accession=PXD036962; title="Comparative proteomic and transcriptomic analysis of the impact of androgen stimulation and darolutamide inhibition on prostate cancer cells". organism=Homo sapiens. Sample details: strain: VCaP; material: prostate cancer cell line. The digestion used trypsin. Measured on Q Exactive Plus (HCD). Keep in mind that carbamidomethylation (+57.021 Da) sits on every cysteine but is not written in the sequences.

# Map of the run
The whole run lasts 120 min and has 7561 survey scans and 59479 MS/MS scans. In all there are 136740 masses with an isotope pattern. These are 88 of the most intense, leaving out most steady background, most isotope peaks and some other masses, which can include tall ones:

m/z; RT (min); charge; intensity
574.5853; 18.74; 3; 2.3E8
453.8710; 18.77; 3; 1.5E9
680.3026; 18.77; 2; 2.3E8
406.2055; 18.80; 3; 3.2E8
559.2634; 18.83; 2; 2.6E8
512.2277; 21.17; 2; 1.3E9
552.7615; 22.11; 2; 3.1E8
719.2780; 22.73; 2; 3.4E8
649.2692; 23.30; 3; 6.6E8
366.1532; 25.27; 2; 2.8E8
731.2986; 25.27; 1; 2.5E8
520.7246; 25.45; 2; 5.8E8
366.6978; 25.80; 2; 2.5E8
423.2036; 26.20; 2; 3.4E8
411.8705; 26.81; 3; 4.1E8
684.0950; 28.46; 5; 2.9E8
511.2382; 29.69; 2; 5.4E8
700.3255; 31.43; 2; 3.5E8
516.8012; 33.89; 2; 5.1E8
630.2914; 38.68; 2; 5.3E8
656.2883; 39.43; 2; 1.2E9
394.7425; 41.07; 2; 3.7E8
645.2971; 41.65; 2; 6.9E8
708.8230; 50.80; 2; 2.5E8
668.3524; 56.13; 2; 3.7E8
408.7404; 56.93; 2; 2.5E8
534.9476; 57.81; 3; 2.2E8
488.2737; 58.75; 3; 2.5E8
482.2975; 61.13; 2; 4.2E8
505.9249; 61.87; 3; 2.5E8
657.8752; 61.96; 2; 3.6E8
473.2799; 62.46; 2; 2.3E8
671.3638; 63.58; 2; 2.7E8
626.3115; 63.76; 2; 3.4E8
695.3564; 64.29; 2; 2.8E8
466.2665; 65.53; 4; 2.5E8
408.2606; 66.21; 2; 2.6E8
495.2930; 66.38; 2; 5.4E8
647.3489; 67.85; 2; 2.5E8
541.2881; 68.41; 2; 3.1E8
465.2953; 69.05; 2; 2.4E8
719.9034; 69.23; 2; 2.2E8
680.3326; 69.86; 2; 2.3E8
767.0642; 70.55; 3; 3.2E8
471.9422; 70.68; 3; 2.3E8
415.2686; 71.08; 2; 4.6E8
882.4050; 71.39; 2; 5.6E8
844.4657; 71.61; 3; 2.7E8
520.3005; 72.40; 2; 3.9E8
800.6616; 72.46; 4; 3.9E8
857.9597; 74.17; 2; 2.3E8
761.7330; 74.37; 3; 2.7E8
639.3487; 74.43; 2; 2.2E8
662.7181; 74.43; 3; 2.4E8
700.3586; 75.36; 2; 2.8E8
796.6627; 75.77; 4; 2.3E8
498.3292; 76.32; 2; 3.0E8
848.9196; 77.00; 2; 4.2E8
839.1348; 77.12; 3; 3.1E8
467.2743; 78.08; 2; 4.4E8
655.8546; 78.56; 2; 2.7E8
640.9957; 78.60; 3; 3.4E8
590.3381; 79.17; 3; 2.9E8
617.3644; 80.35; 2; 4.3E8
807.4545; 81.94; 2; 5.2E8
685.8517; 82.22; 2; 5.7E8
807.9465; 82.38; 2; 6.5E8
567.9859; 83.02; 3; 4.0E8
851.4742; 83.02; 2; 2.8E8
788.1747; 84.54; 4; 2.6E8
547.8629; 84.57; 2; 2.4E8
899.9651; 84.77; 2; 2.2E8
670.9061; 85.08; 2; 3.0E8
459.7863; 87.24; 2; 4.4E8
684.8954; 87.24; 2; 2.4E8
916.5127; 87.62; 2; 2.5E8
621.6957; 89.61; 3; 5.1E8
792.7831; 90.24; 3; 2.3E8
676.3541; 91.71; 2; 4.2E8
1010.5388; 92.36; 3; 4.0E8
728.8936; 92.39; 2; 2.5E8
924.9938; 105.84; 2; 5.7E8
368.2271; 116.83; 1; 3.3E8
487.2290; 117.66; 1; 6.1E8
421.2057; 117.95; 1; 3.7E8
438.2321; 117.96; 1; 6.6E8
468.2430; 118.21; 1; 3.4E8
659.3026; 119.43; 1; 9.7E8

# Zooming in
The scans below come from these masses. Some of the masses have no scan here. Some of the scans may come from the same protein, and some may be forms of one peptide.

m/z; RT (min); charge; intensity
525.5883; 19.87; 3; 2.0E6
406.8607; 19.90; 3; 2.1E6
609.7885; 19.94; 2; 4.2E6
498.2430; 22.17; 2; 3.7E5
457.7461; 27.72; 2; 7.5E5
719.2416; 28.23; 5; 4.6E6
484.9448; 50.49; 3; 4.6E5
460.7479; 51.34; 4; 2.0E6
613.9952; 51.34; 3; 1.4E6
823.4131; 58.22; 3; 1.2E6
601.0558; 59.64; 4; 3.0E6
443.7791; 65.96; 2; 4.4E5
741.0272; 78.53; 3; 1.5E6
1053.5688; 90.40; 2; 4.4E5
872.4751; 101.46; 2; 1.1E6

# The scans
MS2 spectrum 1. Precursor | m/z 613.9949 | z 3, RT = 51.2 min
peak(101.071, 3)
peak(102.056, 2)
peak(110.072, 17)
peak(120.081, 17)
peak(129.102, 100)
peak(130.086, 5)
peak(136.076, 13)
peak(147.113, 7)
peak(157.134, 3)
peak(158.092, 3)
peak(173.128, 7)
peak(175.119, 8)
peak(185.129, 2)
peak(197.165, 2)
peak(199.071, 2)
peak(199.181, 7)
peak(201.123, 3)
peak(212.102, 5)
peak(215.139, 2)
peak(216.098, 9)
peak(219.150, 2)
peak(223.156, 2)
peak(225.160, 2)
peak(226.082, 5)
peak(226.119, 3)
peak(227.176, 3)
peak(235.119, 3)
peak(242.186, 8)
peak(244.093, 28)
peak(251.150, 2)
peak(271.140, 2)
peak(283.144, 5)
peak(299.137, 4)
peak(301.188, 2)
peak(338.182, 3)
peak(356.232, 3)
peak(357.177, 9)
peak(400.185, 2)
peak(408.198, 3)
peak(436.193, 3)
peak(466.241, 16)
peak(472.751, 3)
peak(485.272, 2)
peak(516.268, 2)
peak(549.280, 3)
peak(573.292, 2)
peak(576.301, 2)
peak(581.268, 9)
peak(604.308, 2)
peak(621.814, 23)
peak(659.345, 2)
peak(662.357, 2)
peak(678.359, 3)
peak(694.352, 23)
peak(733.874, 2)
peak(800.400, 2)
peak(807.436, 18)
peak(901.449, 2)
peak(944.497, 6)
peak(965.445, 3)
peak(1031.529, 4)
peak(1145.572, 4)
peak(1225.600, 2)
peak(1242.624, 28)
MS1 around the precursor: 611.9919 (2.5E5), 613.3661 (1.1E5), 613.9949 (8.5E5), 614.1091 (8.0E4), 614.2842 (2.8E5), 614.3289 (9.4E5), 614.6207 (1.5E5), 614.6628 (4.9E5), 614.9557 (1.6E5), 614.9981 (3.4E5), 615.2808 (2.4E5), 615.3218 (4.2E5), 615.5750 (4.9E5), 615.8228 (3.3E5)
Fragment assignments:
175.119	y1
338.182	y2
466.241	y3
581.268	y4
694.352	y5
807.436	y6
944.497	y7
472.751	y7^2
1031.529	y8
516.268	y8^2
1145.572	y9
573.292	y9^2
1242.624	y10
621.814	y10^2
678.359	y11^2
576.301	y14^3
242.186	b2
356.232	b3
485.272	b4
158.092	y1-NH3
1225.600	y10-NH3
733.874	y12-H2O^2
225.160	b2-NH3
199.181	int(IL-CO)
212.102	int(PN)
216.098	int(NE-CO)
223.156	int(HI-CO)
226.082	int(NE-H2O)
227.176	int(IL)
244.093	int(NE)
251.150	int(HI)
299.137	int(PNS)
357.177	int(NEI)
436.193	int(PNSH)
549.280	int(PNSHI)
101.071	immonium Q
102.056	immonium E
110.072	immonium H
136.076	immonium Y
Best candidate: LKNEIPNSHILDQYR [0.99]
From: Cystathionine beta-synthase (CBS, P35520)

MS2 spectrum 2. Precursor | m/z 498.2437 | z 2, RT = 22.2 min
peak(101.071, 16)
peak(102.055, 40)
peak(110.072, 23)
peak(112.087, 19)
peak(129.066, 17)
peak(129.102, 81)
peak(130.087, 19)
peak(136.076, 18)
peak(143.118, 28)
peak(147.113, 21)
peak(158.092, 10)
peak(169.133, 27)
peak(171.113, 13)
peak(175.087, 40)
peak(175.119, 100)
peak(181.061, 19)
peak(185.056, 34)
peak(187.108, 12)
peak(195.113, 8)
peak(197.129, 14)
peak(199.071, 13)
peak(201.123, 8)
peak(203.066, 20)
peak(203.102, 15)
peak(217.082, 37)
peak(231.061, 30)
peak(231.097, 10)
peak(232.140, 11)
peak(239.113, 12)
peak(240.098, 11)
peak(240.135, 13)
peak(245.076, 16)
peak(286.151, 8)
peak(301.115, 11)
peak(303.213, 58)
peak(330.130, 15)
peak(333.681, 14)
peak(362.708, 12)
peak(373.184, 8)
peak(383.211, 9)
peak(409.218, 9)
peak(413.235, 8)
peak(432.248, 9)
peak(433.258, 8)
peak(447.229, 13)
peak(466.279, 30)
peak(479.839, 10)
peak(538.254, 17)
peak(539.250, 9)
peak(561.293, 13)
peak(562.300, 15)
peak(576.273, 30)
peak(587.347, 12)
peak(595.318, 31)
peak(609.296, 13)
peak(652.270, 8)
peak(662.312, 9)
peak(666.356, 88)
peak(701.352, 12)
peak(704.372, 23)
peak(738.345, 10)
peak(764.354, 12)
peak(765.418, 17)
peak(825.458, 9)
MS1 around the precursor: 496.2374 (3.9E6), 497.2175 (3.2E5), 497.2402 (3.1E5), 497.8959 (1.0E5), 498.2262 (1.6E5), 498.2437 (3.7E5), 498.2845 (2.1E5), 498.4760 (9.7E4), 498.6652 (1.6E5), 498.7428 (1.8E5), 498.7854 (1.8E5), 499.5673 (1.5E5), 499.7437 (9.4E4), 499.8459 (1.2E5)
Fragment assignments:
175.119	y1
303.213	y2
466.279	y3
595.318	y4
666.356	y5
333.681	y5^2
765.418	y6
383.211	y6^2
231.061	b2
330.130	b3
158.092	y1-NH3
203.066	a2
102.055	immonium E
112.087	immonium R-NH3
136.076	immonium Y
Best candidate: DDVAEYKR [0.99]
From: Bystin (BYSL, Q13895)

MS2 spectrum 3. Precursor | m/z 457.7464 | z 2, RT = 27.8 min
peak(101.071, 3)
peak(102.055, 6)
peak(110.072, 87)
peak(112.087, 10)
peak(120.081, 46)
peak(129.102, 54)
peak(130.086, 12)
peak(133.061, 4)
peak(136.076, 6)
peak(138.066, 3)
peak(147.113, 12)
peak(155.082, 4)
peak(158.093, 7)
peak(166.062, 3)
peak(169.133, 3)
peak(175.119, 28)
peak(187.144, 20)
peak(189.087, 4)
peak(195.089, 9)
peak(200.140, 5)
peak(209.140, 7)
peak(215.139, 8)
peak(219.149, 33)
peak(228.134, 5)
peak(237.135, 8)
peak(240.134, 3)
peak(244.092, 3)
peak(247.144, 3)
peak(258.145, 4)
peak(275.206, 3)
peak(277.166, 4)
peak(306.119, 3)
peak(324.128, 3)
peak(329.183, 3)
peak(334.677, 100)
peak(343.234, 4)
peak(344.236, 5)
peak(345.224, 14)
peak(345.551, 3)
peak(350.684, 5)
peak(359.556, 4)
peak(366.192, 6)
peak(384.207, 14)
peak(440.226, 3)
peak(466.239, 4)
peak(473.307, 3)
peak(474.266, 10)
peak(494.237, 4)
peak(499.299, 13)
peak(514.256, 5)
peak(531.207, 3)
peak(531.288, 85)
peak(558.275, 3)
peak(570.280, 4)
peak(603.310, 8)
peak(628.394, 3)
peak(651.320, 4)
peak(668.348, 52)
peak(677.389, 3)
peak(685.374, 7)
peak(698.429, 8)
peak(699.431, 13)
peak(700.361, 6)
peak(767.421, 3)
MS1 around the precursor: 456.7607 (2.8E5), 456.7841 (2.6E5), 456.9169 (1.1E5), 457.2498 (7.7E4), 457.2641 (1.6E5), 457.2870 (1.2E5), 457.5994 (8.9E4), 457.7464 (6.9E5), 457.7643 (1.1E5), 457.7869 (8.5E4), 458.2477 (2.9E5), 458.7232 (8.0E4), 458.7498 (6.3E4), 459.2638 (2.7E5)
Fragment assignments:
175.119	y1
345.224	y3
474.266	y4
531.288	y5
668.348	y6
334.677	y6^2
767.421	y7
247.144	b2
384.207	b3
158.093	y1-NH3
651.320	y6-NH3
366.192	b3-H2O
219.149	a2
195.089	int(HG)
209.140	int(VH-CO)
237.135	int(VH)
244.092	int(GEG)
306.119	int(HGE-H2O)
324.128	int(HGE)
102.055	immonium E
110.072	immonium H
112.087	immonium R-NH3
120.081	immonium F
Best candidate: FVHGEGLR [0.99]
From: Translocator protein (TSPO, P30536)

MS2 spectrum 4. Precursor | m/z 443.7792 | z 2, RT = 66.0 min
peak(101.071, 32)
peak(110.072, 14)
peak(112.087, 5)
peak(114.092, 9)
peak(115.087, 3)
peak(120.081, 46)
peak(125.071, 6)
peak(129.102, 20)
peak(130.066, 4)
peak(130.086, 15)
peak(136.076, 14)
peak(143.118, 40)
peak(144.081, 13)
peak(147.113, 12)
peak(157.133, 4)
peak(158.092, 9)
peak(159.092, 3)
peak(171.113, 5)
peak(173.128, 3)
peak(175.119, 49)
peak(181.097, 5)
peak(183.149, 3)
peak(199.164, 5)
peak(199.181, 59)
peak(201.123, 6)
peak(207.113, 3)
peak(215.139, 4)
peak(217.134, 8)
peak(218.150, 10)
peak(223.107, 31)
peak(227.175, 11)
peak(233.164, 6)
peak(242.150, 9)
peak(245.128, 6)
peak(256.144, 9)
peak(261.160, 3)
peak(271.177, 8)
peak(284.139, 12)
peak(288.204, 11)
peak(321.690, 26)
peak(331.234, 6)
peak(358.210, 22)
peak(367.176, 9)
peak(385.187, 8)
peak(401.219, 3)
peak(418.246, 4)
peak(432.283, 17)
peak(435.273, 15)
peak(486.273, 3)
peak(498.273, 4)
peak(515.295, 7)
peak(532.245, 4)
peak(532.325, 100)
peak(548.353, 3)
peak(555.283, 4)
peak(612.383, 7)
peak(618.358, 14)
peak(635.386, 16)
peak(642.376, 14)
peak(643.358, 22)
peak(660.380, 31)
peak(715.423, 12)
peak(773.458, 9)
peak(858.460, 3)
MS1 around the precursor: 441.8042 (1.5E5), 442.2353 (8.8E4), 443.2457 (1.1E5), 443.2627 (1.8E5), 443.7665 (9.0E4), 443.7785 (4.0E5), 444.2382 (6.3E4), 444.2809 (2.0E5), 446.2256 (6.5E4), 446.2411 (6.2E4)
Fragment assignments:
175.119	y1
288.204	y2
435.273	y3
532.325	y4
660.380	y5
773.458	y6
227.175	b2
158.092	y1-NH3
271.177	y2-NH3
418.246	y3-NH3
515.295	y4-NH3
643.358	y5-NH3
199.181	a2
217.134	int(PF-CO)
233.164	int(FL-CO)
242.150	int(LQ)
245.128	int(PF)
261.160	int(FL)
358.210	int(PFL)
486.273	int(LQPF)
101.071	immonium Q
112.087	immonium R-NH3
120.081	immonium F
Best candidate: LLQPFLR [0.99]
From: Protein phosphatase Slingshot homolog 2 (SSH2, Q76I76)

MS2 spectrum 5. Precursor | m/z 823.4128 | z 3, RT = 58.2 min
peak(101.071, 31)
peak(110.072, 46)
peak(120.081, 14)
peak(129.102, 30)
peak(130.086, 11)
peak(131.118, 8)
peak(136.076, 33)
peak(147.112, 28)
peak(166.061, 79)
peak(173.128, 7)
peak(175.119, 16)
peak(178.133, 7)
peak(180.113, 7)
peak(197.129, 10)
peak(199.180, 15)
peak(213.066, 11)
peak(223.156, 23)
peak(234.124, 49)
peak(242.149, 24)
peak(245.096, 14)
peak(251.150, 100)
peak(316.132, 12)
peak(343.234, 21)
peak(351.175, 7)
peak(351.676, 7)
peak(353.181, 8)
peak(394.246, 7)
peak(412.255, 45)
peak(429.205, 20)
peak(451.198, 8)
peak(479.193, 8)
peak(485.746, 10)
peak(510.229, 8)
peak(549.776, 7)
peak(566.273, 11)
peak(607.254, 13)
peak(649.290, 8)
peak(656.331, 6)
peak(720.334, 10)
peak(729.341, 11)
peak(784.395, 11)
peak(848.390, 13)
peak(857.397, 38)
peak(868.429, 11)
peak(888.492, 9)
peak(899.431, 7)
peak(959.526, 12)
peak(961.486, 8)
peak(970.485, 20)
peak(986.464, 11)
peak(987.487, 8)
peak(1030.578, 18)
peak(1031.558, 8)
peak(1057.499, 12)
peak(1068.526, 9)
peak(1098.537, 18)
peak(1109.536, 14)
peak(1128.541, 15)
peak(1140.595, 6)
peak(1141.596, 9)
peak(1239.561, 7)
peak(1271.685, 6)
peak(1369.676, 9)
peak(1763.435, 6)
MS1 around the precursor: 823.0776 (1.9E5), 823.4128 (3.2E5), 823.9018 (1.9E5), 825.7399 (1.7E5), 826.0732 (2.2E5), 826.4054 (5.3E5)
Fragment assignments:
175.119	y1
970.485	y9
485.746	y9^2
1098.537	b9
549.776	b9^2
1369.676	b11
1109.536	b19-H2O^2
101.071	immonium Q
120.081	immonium F
Best candidate: LFGGLCFRFRDQNPEVAVEGR as its M+1 isotope [0.25] or SIENM[+15.9949]LVAARKTCHHFSHSVK [0.05] or another sequence or form [0.70]
From: Ubiquitin carboxyl-terminal hydrolase 11 (USP11, P51784), if the peptide is right

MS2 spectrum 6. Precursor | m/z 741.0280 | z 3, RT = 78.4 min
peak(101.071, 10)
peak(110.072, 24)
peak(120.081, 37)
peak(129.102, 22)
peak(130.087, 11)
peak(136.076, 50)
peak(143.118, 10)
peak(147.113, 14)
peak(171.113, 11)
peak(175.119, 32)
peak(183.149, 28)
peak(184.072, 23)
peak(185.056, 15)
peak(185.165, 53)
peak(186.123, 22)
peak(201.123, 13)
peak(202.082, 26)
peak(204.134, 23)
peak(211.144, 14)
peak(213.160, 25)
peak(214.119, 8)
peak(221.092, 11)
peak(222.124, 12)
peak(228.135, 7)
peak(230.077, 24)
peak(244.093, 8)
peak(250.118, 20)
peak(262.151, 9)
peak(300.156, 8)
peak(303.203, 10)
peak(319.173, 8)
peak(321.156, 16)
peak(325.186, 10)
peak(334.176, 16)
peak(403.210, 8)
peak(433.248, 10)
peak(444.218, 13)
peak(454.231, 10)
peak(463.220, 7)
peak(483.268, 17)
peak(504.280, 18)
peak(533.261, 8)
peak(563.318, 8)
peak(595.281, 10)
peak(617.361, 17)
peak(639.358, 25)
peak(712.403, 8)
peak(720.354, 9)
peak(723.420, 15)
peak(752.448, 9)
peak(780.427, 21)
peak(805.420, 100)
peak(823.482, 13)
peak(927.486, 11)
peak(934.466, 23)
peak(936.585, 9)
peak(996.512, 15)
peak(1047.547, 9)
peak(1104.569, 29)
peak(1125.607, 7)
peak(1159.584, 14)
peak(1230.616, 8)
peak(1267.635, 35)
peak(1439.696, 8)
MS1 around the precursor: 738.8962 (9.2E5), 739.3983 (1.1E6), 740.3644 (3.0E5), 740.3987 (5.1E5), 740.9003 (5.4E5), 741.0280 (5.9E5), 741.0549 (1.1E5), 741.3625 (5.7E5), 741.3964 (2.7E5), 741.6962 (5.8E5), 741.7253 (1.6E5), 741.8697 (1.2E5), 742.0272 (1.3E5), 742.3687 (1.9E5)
Fragment assignments:
147.113	y1
204.134	y2
303.203	y3
504.280	y5
617.361	y6
780.427	y7
927.486	y8
1439.696	y12
720.354	y12^2
996.512	y17^2
230.077	b2
129.102	y1-H2O
130.087	y1-NH3
186.123	y2-H2O
202.082	a2
325.186	int(PLN)
454.231	int(PLNE)
110.072	immonium H
120.081	immonium F
136.076	immonium Y
Best candidate: NDPLNEVHNFNFYLSNVGK [0.99]
From: RNA polymerase II elongation factor ELL2 (ELL2, O00472)

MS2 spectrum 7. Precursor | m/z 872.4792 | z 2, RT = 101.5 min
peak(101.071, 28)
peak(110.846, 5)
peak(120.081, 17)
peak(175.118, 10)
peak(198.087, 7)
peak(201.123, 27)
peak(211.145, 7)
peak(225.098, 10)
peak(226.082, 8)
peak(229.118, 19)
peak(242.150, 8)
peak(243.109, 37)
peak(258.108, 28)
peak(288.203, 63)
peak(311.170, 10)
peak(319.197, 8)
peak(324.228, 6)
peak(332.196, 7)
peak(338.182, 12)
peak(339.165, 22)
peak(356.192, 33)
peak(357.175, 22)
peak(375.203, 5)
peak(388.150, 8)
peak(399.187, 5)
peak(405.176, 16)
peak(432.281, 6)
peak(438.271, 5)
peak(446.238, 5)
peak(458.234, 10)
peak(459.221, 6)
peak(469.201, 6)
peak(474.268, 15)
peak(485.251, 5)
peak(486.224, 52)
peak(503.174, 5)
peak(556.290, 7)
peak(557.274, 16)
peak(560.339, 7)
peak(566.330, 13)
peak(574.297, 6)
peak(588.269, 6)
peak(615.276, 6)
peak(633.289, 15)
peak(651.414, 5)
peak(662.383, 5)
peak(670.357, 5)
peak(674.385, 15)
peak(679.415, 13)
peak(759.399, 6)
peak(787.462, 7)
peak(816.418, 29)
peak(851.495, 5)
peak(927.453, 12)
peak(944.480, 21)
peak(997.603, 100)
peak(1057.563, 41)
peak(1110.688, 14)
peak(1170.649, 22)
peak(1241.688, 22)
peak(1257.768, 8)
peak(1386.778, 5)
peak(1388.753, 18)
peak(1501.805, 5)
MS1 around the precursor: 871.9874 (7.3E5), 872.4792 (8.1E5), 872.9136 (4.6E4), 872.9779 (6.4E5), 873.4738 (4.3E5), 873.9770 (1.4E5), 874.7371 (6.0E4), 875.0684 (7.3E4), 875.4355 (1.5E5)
Fragment assignments:
175.118	y1
288.203	y2
474.268	y4
759.399	y7
816.418	y8
944.480	y9
1057.563	y10
1170.649	y11
1241.688	y12
1388.753	y13
243.109	b2
356.192	b3
574.297	b5
927.453	y9-NH3
225.098	b2-H2O
226.082	b2-NH3
338.182	b3-H2O
339.165	b3-NH3
485.251	b4-H2O
556.290	b5-H2O
557.274	b5-NH3
670.357	b6-NH3
101.071	a1
242.150	int(IQ)
332.196	int(LFA)
375.203	int(NLF)
446.238	int(NLFA)
120.081	immonium F
Best candidate: QNLFAIIQGGLDADLR [0.90]
From: Queuine tRNA-ribosyltransferase catalytic subunit 1 (QTRT1, Q9BXR0)
Probably mixed in: DLQEFIPLINQITAK, 2+, precursor 871.99. Ions: b2 229.118, y3 319.197, b3 357.175, y4 432.281, y5 560.339, b5 633.289, y6 674.385, y7 787.462, y9 997.603, y10 1110.688

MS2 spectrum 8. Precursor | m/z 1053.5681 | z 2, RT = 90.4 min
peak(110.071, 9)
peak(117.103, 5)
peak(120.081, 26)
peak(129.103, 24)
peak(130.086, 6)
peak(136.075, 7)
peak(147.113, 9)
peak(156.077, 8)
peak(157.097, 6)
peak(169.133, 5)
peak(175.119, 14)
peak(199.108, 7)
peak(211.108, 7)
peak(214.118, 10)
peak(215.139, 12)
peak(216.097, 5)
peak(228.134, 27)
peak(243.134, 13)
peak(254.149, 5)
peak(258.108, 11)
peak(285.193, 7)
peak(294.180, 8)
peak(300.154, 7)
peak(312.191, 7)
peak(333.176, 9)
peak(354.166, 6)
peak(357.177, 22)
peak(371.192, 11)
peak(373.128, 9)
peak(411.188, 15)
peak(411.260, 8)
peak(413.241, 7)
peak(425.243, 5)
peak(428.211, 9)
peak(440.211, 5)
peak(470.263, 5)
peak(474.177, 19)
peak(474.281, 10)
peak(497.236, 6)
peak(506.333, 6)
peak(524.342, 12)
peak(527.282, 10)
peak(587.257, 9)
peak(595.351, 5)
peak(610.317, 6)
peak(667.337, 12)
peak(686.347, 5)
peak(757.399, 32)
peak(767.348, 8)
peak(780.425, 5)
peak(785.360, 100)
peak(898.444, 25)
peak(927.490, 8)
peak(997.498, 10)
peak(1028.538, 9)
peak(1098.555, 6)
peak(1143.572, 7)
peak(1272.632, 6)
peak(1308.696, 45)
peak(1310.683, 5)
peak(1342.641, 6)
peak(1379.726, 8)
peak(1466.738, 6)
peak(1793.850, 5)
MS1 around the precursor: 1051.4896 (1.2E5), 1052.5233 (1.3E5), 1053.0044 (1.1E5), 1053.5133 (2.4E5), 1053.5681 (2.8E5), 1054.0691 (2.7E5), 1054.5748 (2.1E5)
Fragment assignments:
156.077	y1
373.128	y3
474.177	y4
587.257	y5
785.360	y7
898.444	y8
1098.555	y10
1308.696	y12
1379.726	y13
228.134	b2
357.177	b3
470.263	b4
527.282	b5
767.348	y7-H2O
211.108	b2-NH3
780.425	b8-H2O
199.108	int(PT)
215.139	int(LT)
243.134	int(EL)
258.108	int(QE)
294.180	int(PLT-H2O)
300.154	int(ELG)
312.191	int(PLT)
371.192	int(QEL)
411.260	int(PLTV)
413.241	int(ELGL)
428.211	int(QELG)
524.342	int(PLTVL)
110.071	immonium H
Best candidate: VQELGLSAPLTVLPTITCGH [0.99]
From: Cystathionine beta-synthase (CBS, P35520)

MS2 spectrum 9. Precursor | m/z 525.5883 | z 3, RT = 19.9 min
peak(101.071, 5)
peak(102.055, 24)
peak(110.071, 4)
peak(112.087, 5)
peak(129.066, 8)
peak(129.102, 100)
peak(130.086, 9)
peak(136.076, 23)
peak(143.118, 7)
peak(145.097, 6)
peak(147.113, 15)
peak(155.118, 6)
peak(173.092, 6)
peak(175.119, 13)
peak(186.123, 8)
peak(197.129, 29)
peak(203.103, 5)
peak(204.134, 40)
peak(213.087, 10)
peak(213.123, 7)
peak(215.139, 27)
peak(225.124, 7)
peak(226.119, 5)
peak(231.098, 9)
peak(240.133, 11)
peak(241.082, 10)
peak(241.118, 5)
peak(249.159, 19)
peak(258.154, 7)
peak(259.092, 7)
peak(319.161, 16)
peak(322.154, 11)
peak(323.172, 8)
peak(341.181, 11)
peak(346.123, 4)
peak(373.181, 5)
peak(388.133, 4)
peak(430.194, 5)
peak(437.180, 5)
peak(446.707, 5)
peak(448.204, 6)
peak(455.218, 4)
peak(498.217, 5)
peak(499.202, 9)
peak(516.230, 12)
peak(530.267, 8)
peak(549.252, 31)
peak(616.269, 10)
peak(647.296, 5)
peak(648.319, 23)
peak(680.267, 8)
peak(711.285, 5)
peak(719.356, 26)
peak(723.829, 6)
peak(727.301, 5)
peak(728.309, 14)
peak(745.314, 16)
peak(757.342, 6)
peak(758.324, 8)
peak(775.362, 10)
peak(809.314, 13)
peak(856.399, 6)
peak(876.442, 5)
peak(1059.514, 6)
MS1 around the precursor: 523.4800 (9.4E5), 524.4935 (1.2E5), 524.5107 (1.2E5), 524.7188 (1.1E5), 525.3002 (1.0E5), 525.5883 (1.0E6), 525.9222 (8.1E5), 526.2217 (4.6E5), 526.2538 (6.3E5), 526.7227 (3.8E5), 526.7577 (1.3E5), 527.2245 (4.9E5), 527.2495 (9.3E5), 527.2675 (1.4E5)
Fragment assignments:
147.113	y1
204.134	y2
319.161	y3
448.204	y4
549.252	y5
648.319	y6
719.356	y7
530.267	y10^2
723.829	y13^2
516.230	b4
728.309	b6
856.399	b7
129.102	y1-H2O
130.086	y1-NH3
186.123	y2-H2O
430.194	y4-H2O
240.133	b2-H2O
241.118	b2-NH3
498.217	b4-H2O
499.202	b4-NH3
711.285	b6-NH3
455.218	b8-H2O^2
341.181	int(PDK)
346.123	int(TED)
388.133	int(EEE)
102.055	immonium E
Best candidate: KEEEPDKAVTEDGK [0.99]
From: Pre-mRNA-splicing factor ATP-dependent RNA helicase PRP16 (DHX38, Q92620)

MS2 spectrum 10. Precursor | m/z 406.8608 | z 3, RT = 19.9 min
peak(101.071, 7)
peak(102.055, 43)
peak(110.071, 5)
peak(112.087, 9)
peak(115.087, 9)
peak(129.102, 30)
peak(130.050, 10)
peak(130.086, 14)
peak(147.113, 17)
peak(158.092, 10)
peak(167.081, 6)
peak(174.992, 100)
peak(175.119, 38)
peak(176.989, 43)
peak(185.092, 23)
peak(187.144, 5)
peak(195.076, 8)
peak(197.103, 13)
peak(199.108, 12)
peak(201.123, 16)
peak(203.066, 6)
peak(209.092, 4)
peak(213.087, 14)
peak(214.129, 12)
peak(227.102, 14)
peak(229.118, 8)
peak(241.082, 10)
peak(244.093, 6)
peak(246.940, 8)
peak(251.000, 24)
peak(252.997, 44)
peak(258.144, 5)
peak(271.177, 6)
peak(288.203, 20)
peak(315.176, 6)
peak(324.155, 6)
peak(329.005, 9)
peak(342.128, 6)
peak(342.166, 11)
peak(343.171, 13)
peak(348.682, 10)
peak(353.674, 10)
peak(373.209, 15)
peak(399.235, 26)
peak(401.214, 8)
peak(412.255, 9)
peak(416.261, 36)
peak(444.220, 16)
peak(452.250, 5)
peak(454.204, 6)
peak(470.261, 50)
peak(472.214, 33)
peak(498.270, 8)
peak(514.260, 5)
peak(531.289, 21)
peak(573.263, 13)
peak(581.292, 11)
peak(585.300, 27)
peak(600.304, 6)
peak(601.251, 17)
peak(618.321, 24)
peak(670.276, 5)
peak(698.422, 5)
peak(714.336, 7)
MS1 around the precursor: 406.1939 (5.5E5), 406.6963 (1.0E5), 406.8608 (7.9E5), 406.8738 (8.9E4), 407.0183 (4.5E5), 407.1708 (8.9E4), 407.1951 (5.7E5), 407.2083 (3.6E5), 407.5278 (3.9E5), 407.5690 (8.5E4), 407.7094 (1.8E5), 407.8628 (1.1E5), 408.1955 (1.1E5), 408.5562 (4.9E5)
Fragment assignments:
175.119	y1
288.203	y2
416.261	y3
531.289	y4
618.321	y5
214.129	b2
343.171	b3
472.214	b4
601.251	b5
158.092	y1-NH3
271.177	y2-NH3
399.235	y3-NH3
514.260	y4-NH3
600.304	y5-H2O
197.103	b2-NH3
454.204	b4-H2O
670.276	b6-H2O
315.176	a3
444.220	a4
573.263	a5
101.071	immonium Q
102.055	immonium E
112.087	immonium R-NH3
Best candidate: GREEESDQIR [0.99]
From: Pre-mRNA-splicing factor ATP-dependent RNA helicase PRP16 (DHX38, Q92620)

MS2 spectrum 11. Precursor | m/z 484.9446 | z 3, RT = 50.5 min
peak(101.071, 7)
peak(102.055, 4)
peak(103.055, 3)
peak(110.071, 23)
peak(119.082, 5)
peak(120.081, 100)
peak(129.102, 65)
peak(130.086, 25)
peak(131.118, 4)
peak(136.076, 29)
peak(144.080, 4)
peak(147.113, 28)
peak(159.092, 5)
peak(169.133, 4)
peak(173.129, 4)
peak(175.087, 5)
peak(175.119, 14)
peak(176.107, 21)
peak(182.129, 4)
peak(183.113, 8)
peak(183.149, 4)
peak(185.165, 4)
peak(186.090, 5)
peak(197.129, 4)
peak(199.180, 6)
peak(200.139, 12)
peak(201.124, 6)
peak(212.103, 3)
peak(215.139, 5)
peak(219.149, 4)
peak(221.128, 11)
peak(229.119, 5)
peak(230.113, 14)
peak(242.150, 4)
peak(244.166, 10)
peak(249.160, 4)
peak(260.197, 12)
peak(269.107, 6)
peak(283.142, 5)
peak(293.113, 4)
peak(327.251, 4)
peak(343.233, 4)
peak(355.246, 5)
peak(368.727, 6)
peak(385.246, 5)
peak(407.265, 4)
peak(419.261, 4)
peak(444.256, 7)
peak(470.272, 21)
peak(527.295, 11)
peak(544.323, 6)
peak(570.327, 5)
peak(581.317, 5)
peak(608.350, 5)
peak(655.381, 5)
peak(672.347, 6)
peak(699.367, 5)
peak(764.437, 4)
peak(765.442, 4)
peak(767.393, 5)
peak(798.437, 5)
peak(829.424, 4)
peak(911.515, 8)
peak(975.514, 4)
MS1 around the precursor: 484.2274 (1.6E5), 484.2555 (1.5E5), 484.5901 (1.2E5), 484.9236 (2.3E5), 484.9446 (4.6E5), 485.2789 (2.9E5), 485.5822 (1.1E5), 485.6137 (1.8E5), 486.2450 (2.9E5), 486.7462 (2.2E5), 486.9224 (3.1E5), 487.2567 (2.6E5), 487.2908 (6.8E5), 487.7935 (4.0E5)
Fragment assignments:
147.113	y1
260.197	y2
407.265	y3
570.327	y4
699.367	y5
798.437	y6
355.246	b3
470.272	b4
527.295	b5
655.381	b6
129.102	y1-H2O
130.086	y1-NH3
120.081	b2-NH3^2
368.727	b7-H2O^2
327.251	a3
201.124	int(VE-CO)
229.119	int(VE)
293.113	int(EY)
102.055	immonium E
136.076	immonium Y
Best candidate: RVVN[+0.9840]GKVEYFLK [0.99]
From: Chromobox protein homolog 3 (CBX3, Q13185)

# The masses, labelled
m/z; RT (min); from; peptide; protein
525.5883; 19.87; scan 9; KEEEPDKAVTEDGK; DHX38
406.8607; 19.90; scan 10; GREEESDQIR; DHX38
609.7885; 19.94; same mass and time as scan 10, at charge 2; GREEESDQIR; DHX38
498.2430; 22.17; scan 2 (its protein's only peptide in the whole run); DDVAEYKR; BYSL (rests on one peptide)
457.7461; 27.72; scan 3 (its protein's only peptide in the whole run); FVHGEGLR; TSPO (rests on one peptide)
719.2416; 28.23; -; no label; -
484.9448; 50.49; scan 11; RVVN[+0.9840]GKVEYFLK; CBX3
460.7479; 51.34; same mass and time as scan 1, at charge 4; LKNEIPNSHILDQYR; CBS
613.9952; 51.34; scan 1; LKNEIPNSHILDQYR; CBS
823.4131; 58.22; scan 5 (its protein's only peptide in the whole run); LFGGLCFRFRDQNPEVAVEGR as its M+1 isotope (only a guess); USP11, if the peptide is right (rests on one peptide)
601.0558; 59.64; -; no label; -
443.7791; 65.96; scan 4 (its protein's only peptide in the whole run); LLQPFLR; SSH2 (rests on one peptide)
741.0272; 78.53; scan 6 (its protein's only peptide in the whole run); NDPLNEVHNFNFYLSNVGK; ELL2 (rests on one peptide)
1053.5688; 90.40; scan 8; VQELGLSAPLTVLPTITCGH; CBS
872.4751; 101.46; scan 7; QNLFAIIQGGLDADLR; QTRT1

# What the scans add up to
- Scans 1 and 8: 2 peptides of Cystathionine beta-synthase (CBS, P35520). These scans cover residues 210-224 and 414-433 of its 551 residues.
- Scans 9 and 10: 2 peptides of Pre-mRNA-splicing factor ATP-dependent RNA helicase PRP16 (DHX38, Q92620). These scans cover residues 483-496 and 989-998 of its 1227 residues.